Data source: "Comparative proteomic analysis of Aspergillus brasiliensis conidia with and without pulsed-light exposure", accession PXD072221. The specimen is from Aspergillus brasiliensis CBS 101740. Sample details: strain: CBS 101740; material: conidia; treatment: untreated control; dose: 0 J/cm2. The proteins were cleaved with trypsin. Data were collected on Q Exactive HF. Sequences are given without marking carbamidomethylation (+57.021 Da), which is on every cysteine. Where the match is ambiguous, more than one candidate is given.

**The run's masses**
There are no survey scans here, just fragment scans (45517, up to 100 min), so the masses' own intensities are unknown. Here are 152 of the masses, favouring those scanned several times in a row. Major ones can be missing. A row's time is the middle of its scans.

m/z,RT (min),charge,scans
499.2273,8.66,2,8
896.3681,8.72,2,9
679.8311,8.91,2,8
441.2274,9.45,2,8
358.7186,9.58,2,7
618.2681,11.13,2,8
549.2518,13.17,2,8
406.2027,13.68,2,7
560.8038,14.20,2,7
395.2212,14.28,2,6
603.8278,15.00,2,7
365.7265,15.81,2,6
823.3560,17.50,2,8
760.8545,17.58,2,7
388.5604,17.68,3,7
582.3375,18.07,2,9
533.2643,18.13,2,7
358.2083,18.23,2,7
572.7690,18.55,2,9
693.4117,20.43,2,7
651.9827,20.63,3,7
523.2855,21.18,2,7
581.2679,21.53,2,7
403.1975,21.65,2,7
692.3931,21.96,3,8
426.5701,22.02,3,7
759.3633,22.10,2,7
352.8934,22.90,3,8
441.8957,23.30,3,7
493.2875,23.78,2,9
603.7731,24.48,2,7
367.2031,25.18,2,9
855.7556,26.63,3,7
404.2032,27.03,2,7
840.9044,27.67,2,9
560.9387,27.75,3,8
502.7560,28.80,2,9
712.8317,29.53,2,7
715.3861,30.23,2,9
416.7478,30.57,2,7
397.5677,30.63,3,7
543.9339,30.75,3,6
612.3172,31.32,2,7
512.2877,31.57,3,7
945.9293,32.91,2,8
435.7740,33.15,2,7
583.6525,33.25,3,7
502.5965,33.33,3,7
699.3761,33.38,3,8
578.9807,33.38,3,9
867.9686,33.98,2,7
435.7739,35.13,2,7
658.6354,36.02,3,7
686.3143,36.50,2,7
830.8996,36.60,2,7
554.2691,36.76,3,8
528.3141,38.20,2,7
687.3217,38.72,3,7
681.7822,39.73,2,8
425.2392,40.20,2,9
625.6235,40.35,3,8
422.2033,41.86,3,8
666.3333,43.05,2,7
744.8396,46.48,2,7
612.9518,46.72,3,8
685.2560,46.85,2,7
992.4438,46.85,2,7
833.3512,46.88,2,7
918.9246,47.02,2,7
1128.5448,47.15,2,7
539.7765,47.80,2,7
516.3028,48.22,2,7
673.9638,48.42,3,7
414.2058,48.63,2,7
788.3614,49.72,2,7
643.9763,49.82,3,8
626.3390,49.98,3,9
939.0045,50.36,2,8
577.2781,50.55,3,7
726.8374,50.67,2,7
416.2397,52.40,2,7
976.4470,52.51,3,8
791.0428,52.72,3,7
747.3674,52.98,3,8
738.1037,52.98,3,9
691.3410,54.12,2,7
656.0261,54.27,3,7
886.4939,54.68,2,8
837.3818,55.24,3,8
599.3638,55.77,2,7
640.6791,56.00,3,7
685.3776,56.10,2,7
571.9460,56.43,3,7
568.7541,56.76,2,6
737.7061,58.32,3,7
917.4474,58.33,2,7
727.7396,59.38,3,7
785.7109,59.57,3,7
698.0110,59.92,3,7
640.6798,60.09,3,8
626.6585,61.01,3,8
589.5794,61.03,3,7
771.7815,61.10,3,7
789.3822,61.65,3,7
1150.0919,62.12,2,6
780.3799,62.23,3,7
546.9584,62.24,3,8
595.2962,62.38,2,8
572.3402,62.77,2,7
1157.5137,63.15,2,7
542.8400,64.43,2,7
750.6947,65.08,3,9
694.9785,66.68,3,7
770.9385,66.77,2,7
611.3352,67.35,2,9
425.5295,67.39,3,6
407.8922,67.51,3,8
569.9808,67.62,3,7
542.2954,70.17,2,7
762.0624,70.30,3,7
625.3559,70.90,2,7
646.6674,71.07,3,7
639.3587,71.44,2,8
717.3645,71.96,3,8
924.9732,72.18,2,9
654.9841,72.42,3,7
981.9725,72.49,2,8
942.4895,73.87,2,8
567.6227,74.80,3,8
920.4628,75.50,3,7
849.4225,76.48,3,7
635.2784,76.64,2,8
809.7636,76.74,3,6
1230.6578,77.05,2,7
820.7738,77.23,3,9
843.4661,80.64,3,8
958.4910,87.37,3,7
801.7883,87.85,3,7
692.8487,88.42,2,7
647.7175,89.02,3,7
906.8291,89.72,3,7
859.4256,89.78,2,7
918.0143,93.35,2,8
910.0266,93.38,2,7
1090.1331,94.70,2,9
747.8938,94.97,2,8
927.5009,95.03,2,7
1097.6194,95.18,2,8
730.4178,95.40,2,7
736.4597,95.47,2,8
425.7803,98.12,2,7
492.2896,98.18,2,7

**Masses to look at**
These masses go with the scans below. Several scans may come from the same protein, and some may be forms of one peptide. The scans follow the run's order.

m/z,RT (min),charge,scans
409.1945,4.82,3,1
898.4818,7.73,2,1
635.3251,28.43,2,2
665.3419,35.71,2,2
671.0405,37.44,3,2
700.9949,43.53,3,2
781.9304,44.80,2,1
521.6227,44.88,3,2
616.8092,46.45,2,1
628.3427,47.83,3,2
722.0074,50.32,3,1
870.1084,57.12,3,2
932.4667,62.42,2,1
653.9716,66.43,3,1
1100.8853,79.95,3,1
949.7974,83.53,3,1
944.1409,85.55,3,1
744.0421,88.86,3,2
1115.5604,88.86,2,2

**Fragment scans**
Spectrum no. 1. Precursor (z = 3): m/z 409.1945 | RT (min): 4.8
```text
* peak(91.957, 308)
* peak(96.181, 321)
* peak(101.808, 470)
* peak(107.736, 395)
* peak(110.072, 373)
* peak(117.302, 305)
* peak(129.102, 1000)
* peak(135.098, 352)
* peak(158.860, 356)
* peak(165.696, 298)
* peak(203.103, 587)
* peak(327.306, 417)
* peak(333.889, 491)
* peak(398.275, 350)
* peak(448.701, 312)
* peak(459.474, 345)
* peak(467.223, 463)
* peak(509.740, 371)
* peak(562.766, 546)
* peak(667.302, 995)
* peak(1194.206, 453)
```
Peptide call: TEAEKAEYER
P(correct): 90%
Marked peaks: 667.30 -> y5, 203.10 -> a2, 562.77 -> y9(2+), 467.22 -> y3

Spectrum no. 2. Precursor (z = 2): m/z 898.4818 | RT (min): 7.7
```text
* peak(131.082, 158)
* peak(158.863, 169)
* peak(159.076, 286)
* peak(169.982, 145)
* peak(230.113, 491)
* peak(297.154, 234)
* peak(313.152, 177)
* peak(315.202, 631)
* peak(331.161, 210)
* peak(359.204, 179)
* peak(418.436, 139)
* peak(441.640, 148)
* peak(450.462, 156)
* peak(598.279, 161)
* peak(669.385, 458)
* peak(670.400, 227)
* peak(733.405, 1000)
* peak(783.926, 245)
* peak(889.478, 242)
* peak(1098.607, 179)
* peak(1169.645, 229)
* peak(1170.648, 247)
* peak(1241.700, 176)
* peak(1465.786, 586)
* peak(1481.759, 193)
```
Peptide call: SAATPAGAAETAKPKEPAK
P(correct): 90%
Marked peaks: 733.41 -> y15(2+), 315.20 -> y3, 1465.79 -> y15, 230.11 -> b3, 669.39 -> y6, 159.08 -> b2, 1170.65 -> y11 13C, 783.93 -> y16(2+), 889.48 -> p-18(2+), 297.15 -> int. PAGA, 1169.65 -> y11, 331.16 -> b4, 1481.76 -> b16, 1098.61 -> y10, 313.15 -> b4-18, 131.08 -> a2

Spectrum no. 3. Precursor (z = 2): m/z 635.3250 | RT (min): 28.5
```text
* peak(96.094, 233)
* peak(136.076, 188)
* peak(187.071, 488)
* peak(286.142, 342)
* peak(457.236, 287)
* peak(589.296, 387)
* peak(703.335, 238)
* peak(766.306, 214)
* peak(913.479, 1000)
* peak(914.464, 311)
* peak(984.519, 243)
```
Peptide call: GEVAPLNPTESR
P(correct): 90%
Marked peaks: 913.48 -> y8, 187.07 -> b2, 589.30 -> y5, 286.14 -> b3, 457.24 -> y8(2+), 984.52 -> y9, 703.34 -> y6

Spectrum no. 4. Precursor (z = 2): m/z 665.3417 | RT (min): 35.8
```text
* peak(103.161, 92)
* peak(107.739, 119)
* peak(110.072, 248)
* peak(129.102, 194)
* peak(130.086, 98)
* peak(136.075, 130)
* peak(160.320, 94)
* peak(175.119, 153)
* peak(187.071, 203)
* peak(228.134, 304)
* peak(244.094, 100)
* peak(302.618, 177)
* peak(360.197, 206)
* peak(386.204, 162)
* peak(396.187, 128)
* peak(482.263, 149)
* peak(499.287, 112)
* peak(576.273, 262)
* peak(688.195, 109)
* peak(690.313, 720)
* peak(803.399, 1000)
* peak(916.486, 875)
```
Peptide call: GEGGLLLNSEGQR
P(correct): 99%
Marked peaks: 803.40 -> y7, 916.49 -> y8, 690.31 -> y6, 228.13 -> int. LN, 576.27 -> y5, 360.20 -> y3, 187.07 -> b2, 175.12 -> y1, 396.19 -> b5-18, 244.09 -> b3

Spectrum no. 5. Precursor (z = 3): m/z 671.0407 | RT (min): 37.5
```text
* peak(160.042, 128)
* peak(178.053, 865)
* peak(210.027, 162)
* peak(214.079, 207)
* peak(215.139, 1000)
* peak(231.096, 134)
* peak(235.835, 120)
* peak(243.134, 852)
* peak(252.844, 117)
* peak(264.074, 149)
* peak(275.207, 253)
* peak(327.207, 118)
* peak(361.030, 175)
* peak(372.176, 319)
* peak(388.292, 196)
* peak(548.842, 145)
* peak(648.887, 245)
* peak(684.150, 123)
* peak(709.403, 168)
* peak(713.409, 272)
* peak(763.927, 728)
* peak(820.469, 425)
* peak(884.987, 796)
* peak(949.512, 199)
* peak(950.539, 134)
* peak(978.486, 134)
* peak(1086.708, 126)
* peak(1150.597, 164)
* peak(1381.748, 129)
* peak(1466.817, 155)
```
Peptide call: LEELTEAEPDRVQIIKK
P(correct): 99%
Marked peaks: 215.14 -> a2, 243.13 -> b2, 884.99 -> y15(2+), 763.93 -> y13(2+), 820.47 -> y14(2+), 372.18 -> b3, 713.41 -> y12(2+), 275.21 -> y2, 648.89 -> y11(2+), 949.51 -> y16(2+), 388.29 -> y3, 548.84 -> y9(2+), 231.10 -> int. TE

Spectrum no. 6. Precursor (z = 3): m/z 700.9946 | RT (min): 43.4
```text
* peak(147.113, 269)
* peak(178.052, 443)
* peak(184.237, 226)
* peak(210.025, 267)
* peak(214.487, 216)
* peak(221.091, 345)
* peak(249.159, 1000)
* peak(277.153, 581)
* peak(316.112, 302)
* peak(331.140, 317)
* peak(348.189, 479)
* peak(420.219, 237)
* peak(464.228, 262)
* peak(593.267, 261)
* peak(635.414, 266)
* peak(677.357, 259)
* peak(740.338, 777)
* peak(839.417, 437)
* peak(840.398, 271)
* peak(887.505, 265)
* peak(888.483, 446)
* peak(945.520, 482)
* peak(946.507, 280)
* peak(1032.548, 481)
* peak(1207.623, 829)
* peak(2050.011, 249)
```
Peptide call: YIAAPSGSQNDSAVFETSEK
P(correct): 90%
Marked peaks: 249.16 -> a2, 740.34 -> y6, 277.15 -> b2, 348.19 -> b3, 839.42 -> y7, 147.11 -> y1, 464.23 -> y4, 593.27 -> y5, 420.22 -> y7(2+)

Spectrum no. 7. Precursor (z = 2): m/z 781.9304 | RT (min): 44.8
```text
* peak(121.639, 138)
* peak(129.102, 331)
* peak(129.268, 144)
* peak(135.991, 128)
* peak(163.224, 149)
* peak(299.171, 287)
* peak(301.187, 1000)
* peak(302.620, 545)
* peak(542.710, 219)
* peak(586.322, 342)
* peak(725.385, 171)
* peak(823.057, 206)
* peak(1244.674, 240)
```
Peptide call: LGQISLHIDPSTPGK
P(correct): 90%
Marked peaks: 301.19 -> y3, 586.32 -> y6, 129.10 -> y1-18, 299.17 -> b3, 1244.67 -> b12-18, 725.39 -> y14(2+)

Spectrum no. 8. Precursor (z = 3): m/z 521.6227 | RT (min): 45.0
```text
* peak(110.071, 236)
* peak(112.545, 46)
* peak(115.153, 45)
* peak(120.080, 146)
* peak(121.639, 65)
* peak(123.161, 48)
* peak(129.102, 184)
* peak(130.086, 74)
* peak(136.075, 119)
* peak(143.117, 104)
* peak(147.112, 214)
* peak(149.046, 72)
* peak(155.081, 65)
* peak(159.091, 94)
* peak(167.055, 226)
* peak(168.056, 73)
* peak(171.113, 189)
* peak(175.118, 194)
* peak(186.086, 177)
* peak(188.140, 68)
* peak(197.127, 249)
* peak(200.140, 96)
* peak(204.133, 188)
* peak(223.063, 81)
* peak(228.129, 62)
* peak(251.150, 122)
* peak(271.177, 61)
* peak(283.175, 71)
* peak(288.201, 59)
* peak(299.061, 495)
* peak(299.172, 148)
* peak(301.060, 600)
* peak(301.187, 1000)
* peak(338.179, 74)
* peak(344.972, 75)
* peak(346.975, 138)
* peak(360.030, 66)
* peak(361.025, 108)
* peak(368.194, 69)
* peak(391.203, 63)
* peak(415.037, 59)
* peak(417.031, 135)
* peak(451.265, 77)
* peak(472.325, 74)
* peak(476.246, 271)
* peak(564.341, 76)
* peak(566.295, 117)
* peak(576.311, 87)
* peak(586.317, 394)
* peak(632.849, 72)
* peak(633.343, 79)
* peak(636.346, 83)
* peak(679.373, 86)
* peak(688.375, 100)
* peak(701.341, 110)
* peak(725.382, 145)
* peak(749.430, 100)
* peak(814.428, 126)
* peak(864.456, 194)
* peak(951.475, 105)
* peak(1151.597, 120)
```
The same neutral mass as scan 7, at another charge and at about the same time. Shared peaks include scan 7's b3, y3, y6 and y14(2+).
Peptide call: LGQISLHIDPSTPGK
P(correct): 99%
Marked peaks: 301.19 -> y3, 586.32 -> y6, 476.25 -> y9(2+), 110.07 -> imm(H), 147.11 -> y1, 171.11 -> b2, 204.13 -> y2, 129.10 -> y1-18, 186.09 -> int. GQ, 299.17 -> b3, 725.38 -> y14(2+), 814.43 -> y8, 251.15 -> int. LH, 1151.60 -> y11, 701.34 -> y7, 951.48 -> y9, 143.12 -> a2, 749.43 -> b7, 576.31 -> y11(2+), 451.27 -> int. ISLH, 130.09 -> y1-17, 338.18 -> int. SLH, 632.85 -> y12(2+), 283.18 -> y3-18, 155.08 -> int. PG, 271.18 -> a3

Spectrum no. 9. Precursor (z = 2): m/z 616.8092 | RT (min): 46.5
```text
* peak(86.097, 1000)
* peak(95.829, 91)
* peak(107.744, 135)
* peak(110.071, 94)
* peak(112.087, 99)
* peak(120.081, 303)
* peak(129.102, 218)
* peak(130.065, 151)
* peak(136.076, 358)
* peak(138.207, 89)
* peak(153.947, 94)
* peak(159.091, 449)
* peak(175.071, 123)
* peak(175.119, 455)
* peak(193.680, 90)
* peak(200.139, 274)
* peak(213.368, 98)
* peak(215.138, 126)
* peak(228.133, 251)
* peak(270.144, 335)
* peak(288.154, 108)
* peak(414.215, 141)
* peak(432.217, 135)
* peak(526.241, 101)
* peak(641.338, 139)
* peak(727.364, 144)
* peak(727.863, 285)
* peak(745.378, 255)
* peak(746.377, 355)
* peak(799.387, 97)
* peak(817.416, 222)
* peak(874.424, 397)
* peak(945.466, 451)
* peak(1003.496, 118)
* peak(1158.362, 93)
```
Peptide call: SSLAEEALEAGR
P(correct): 99%
Marked peaks: 86.10 -> imm(L/I), 175.12 -> y1, 945.47 -> y9, 874.42 -> y8, 270.14 -> b3-18, 745.38 -> y7, 727.36 -> y7-18, 414.22 -> y4-18, 432.22 -> y4, 175.07 -> b2, 288.15 -> b3, 112.09 -> imm(R-17)

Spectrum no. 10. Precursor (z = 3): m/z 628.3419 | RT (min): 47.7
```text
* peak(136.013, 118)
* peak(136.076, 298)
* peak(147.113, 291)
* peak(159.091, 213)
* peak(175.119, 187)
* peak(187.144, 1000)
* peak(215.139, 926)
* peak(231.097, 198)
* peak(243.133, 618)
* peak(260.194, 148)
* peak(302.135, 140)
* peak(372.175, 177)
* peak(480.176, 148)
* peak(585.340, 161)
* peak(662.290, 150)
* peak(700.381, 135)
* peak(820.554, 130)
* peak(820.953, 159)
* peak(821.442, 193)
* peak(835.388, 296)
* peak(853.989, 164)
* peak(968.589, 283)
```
Against scan 5, the neutral mass is about 128.10 Da lighter. Shared peaks include scan 5's b2 and b3. Moved by the same mass, divided by the ion's charge: scan 5's y2 to 147.11 (y1 here), y3 to 260.19 (y2 here), y15(2+) to 820.95 (y14(2+) here).
Peptide call: LEELTEAEPDRVQIIK
P(correct): 90%
Marked peaks: 187.14 -> y3(2+), 215.14 -> a2, 243.13 -> b2, 147.11 -> y1, 968.59 -> y8, 231.10 -> int. TE, 372.18 -> b3, 820.95 -> y14(2+), 260.19 -> y2, 302.14 -> int. TEA

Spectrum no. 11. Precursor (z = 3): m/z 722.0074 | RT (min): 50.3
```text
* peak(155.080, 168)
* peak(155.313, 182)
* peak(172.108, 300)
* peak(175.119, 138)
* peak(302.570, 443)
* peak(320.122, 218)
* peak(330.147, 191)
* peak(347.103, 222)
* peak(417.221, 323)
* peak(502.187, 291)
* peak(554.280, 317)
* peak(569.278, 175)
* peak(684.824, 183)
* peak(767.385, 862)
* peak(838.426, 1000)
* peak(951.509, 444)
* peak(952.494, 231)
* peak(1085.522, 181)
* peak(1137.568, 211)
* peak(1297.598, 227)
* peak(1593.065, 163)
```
Peptide call: QAFDGLYACGELAGGVHGANR at M+1
P(correct): 90%
Marked peaks: 838.43 -> y9, 767.39 -> y8, 951.51 -> y10, 417.22 -> y4, 554.28 -> y5, 172.11 -> a2, 502.19 -> b5-17, 1297.60 -> y13, 347.10 -> int. CGE, 320.12 -> int. FDG, 1137.57 -> y12, 330.15 -> b3-17, 684.82 -> y14(2+), 175.12 -> y1

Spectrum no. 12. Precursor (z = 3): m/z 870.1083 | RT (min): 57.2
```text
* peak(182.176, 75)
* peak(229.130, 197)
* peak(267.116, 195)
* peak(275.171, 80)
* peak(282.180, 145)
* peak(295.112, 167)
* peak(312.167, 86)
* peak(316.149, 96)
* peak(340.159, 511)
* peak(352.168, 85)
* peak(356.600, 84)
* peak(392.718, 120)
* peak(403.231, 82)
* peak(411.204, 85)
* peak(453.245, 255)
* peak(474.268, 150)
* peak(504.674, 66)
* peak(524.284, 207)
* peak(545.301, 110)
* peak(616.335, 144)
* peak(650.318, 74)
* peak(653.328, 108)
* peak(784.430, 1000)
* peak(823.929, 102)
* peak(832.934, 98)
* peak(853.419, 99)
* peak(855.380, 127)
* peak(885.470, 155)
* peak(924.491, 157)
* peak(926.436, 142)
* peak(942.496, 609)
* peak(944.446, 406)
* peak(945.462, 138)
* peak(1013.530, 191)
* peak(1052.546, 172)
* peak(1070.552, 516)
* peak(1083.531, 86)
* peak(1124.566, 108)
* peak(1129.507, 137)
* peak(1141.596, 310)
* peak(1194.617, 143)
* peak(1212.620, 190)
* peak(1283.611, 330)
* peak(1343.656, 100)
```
Peptide call: ISVEWGGSGAPGGQIAAGAGTPAAAAQGAK
P(correct): 90%
Marked peaks: 784.43 -> y9, 942.50 -> y11, 1070.55 -> y13, 340.16 -> int. PGGQ, 944.45 -> b10, 1283.61 -> b14, 1141.60 -> y14, 453.25 -> int. PGGQI, 524.28 -> int. PGGQIA, 1013.53 -> y12, 1212.62 -> y15, 1052.55 -> y13-18, 924.49 -> y11-18, 885.47 -> y10, 474.27 -> y5, 282.18 -> b3-18, 616.34 -> y7, 1194.62 -> y15-18, 926.44 -> b10-18, 392.72 -> y9(2+), 545.30 -> y6, 1124.57 -> y14-17, 823.93 -> y20-18(2+), 832.93 -> y20(2+), 316.15 -> int. SVE, 403.23 -> y4, 275.17 -> y3

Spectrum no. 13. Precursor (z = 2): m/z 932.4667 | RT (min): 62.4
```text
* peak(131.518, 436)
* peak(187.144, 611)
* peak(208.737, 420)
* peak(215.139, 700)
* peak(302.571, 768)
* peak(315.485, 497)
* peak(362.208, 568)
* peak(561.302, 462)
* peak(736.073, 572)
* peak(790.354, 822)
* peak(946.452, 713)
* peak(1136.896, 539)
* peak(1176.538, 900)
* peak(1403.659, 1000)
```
Peptide call: TLFVGGITEGVGGDEGVEK
P(correct): 90%
Marked peaks: 1403.66 -> y15, 1176.54 -> y12, 790.35 -> y8, 946.45 -> y10, 215.14 -> b2, 187.14 -> a2, 362.21 -> b3

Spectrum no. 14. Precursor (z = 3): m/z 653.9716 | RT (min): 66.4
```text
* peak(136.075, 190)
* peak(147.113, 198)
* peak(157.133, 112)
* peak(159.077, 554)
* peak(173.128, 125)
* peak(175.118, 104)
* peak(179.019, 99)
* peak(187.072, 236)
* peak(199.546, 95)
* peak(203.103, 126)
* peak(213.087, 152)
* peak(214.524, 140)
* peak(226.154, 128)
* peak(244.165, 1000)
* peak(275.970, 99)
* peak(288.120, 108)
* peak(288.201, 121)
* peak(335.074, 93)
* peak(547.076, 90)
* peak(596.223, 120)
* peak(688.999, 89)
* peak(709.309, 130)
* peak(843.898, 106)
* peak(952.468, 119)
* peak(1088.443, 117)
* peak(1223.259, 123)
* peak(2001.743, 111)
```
Peptide call: DATEEFAMLHDDEVIPK
P(correct): 90%
Marked peaks: 244.17 -> y2, 159.08 -> a2, 187.07 -> b2, 147.11 -> y1, 226.15 -> y2-18, 952.47 -> y8, 288.12 -> b3

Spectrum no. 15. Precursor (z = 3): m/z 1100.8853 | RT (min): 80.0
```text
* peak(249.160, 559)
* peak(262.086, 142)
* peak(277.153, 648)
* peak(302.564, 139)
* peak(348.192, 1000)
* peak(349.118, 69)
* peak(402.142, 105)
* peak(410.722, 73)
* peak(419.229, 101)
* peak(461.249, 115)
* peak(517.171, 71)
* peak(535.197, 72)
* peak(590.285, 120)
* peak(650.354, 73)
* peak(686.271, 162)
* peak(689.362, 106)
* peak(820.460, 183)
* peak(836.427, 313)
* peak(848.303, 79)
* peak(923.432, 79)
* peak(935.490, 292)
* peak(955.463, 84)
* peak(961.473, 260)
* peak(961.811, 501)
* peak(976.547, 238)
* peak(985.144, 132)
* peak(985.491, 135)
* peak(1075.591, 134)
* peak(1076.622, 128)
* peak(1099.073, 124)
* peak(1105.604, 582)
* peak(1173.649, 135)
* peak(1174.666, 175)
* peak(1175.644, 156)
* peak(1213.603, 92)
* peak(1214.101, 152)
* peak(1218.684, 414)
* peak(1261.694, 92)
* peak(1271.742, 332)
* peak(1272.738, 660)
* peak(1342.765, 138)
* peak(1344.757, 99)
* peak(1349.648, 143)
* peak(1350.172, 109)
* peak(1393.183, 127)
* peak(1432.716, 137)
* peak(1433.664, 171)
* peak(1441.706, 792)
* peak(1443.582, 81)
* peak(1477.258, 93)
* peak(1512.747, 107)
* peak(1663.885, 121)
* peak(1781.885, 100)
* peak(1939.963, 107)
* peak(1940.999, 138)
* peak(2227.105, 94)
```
Compared with scan 6, this peptide measures about 1199.67 Da heavier. Shared peaks include that scan's b2 and b3. Moved by the same mass: scan 6's y4 to 1663.89 (y15 here).
Peptide call: YIAAPSGSQNDSAVFETSEKLGIVFVEQGTR
P(correct): 99%
Marked peaks: 348.19 -> b3, 1441.71 -> y27(2+), 277.15 -> b2, 1105.60 -> y10, 249.16 -> a2, 1218.68 -> y11, 836.43 -> y7, 935.49 -> y8, 1214.10 -> y22(2+) 13C, 1349.65 -> y25(2+), 1432.72 -> y27-18(2+), 1393.18 -> y26(2+), 1099.07 -> y20(2+), 1663.89 -> y15, 590.29 -> y5, 461.25 -> y4, 1512.75 -> y29(2+), 689.36 -> y6, 419.23 -> b4, 1477.26 -> y28(2+), 1213.60 -> y22(2+)

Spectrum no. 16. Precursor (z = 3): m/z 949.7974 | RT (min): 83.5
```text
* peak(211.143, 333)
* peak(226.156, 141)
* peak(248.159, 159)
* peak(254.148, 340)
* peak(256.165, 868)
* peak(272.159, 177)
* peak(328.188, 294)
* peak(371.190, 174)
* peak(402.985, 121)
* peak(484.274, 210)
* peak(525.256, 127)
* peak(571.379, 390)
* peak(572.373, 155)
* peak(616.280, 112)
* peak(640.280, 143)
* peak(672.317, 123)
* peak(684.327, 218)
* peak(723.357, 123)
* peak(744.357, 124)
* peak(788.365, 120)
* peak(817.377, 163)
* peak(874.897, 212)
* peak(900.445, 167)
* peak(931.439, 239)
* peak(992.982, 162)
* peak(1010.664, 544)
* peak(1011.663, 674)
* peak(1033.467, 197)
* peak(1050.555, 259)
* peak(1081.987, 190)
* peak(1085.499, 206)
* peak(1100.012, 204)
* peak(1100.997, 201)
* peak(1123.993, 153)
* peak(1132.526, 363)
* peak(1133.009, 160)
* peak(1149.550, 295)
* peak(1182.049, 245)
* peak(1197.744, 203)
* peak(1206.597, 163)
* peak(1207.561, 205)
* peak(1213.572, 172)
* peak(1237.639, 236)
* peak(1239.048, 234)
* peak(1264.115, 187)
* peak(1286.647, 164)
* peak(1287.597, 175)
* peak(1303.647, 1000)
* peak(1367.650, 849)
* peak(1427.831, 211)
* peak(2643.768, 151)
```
Peptide call: GVVLDVTN[Deamidated]WLDEHPGGANALFNFM[Oxidation]GR at M+1
P(correct): 80%
Next best: GVVLDVTNWLDEHPGGANALFNFM[Oxidation]GR at M+2 (confidence 10%)
A deamidated peptide is hard to tell from a heavier isotope of the unmodified one.
Marked peaks (first sequence): 1303.65 -> y13-64, 256.17 -> b3, 1367.65 -> y13, 1132.53 -> y20(2+), 328.19 -> int. VLD, 1182.05 -> y21(2+), 931.44 -> y17(2+), 684.33 -> y13(2+), 874.90 -> y16(2+), 484.27 -> b5, 1085.50 -> y9, 1081.99 -> y19(2+), 1287.60 -> y23-17(2+), 1213.57 -> y11, 900.45 -> y7, 817.38 -> y15(2+), 1206.60 -> y12-64, 1123.99 -> y20-17(2+), 640.28 -> y5, 744.36 -> y14-17(2+), 723.36 -> y6-64

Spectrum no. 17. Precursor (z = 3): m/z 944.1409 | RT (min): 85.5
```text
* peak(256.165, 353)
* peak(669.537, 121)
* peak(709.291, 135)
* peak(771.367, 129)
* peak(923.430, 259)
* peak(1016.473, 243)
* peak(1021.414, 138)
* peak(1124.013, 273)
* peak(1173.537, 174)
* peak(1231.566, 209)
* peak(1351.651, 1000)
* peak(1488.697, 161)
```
Peptide call: GVVLDVTNWLDEHPGGANALFNFMGR at M+1
P(correct): 90%
Marked peaks: 1351.65 -> y13, 256.17 -> b3, 1124.01 -> y20(2+), 923.43 -> y17(2+), 1016.47 -> y18(2+), 1173.54 -> y21(2+), 1488.70 -> y14, 771.37 -> y6

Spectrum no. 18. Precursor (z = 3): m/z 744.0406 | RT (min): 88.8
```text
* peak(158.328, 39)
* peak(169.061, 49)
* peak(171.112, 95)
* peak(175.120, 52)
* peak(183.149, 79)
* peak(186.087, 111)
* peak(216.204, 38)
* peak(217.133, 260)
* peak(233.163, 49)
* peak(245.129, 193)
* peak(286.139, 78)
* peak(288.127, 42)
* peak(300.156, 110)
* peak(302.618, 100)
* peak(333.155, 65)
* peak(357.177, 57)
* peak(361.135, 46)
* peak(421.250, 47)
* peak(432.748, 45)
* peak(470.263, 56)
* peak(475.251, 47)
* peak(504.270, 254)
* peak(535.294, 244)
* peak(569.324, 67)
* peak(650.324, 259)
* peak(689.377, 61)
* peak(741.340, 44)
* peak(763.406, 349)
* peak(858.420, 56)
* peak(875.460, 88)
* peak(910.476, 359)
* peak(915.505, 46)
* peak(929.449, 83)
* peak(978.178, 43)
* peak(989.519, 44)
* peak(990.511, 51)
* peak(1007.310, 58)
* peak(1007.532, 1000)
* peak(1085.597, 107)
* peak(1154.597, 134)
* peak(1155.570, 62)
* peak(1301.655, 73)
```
Peptide call: LGEVAVSSDAFFPFIDNVFR
P(correct): 99%
Marked peaks: 1007.53 -> y8, 910.48 -> y7, 763.41 -> y6, 217.13 -> int. FP-28, 650.32 -> y5, 504.27 -> y8(2+), 535.29 -> y4, 245.13 -> int. FP, 1154.60 -> y9, 300.16 -> b3, 171.11 -> b2, 929.45 -> b10, 286.14 -> int. GEV, 1301.66 -> y10, 569.32 -> b6, 357.18 -> int. GEVA, 470.26 -> b5, 858.42 -> b9, 175.12 -> y1, 990.51 -> y8-17, 421.25 -> y3, 361.14 -> int. SSDA, 989.52 -> y8-18

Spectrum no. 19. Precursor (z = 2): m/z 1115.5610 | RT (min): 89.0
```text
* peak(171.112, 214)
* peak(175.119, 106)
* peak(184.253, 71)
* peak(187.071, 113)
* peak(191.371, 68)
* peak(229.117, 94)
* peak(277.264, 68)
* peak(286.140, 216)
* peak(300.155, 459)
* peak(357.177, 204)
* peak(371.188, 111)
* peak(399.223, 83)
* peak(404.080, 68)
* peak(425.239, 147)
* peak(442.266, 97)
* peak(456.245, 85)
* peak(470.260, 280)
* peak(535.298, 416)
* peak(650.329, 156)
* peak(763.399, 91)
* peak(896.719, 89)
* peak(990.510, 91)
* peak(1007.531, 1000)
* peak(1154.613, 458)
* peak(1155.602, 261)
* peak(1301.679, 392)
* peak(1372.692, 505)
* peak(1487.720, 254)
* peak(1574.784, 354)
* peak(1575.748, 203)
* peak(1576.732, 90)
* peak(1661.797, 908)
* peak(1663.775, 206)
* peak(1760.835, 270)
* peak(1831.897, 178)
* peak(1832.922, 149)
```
Same neutral mass as scan 18, at another charge and at about the same time. The peaks in common include scan 18's b5, y1, y4, y5, y6, y8, y9 and y10.
Peptide call: LGEVAVSSDAFFPFIDNVFR
P(correct): 99%
Marked peaks: 1007.53 -> y8, 1661.80 -> y14, 1372.69 -> y11, 300.16 -> b3, 1154.61 -> y9, 535.30 -> y4, 1301.68 -> y10, 470.26 -> b5, 1487.72 -> y12, 286.14 -> int. GEV, 171.11 -> b2, 357.18 -> int. GEVA, 1831.90 -> y16, 650.33 -> y5, 187.07 -> int. GE, 175.12 -> y1, 442.27 -> a5, 229.12 -> int. EV, 990.51 -> y8-17, 763.40 -> y6, 399.22 -> b4

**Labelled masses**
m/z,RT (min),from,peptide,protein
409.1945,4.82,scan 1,TEAEKAEYER,MGS-like domain-containing protein (A0A1L9UI06)
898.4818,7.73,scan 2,SAATPAGAAETAKPKEPAK,fumarate reductase (NADH) (A0A1L9UJ02)
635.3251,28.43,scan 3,GEVAPLNPTESR,CLU1
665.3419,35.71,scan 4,GEGGLLLNSEGQR,fumarate reductase (NADH) (A0A1L9UJ02)
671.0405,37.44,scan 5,LEELTEAEPDRVQIIKK,fumarate reductase (NADH) (A0A1L9UJ02)
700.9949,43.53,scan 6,YIAAPSGSQNDSAVFETSEK,MGS-like domain-containing protein (A0A1L9UI06)
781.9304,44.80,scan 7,LGQISLHIDPSTPGK,fumarate reductase (NADH) (A0A1L9UJ02)
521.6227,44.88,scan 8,LGQISLHIDPSTPGK,fumarate reductase (NADH) (A0A1L9UJ02)
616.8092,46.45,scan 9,SSLAEEALEAGR,CLU1
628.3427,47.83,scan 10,LEELTEAEPDRVQIIK,fumarate reductase (NADH) (A0A1L9UJ02)
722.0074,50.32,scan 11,QAFDGLYACGELAGGVHGANR at M+1,fumarate reductase (NADH) (A0A1L9UJ02)
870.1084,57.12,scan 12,ISVEWGGSGAPGGQIAAGAGTPAAAAQGAK,fumarate reductase (NADH) (A0A1L9UJ02)
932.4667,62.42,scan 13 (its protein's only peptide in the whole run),TLFVGGITEGVGGDEGVEK,PWI domain-containing protein (A0A1L9UJF4) (rests on one peptide)
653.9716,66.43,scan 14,DATEEFAMLHDDEVIPK,fumarate reductase (NADH) (A0A1L9UJ02)
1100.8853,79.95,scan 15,YIAAPSGSQNDSAVFETSEKLGIVFVEQGTR,MGS-like domain-containing protein (A0A1L9UI06)
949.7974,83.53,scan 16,GVVLDVTN[Deamidated]WLDEHPGGANALFNFM[Oxidation]GR at M+1 (uncertain),fumarate reductase (NADH) (A0A1L9UJ02)
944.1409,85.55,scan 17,GVVLDVTNWLDEHPGGANALFNFMGR at M+1,fumarate reductase (NADH) (A0A1L9UJ02)
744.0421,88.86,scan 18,LGEVAVSSDAFFPFIDNVFR,MGS-like domain-containing protein (A0A1L9UI06)
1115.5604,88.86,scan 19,LGEVAVSSDAFFPFIDNVFR,MGS-like domain-containing protein (A0A1L9UI06)

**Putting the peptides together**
- Scans 1, 6, 15, 18 and 19: 4 peptides of MGS-like domain-containing protein (ASPBRDRAFT_44222, A0A1L9UI06). These scans cover residues 504-513, 534-553 and 561-591 of its 595 residues.
- Scans 2, 4, 5, 7, 8, 10, 11, 12, 14, 16 and 17: 9 peptides of fumarate reductase (NADH) (ASPBRDRAFT_43079, A0A1L9UJ02). These scans cover residues 11-27, 141-153, 288-308, 348-411 and 439-481 of its 500 residues.
- Scans 3 and 9: 2 peptides of Clustered mitochondria protein homolog (CLU1, A0A1L9UX17). These scans cover residues 386-397 and 935-946 of its 1255 residues.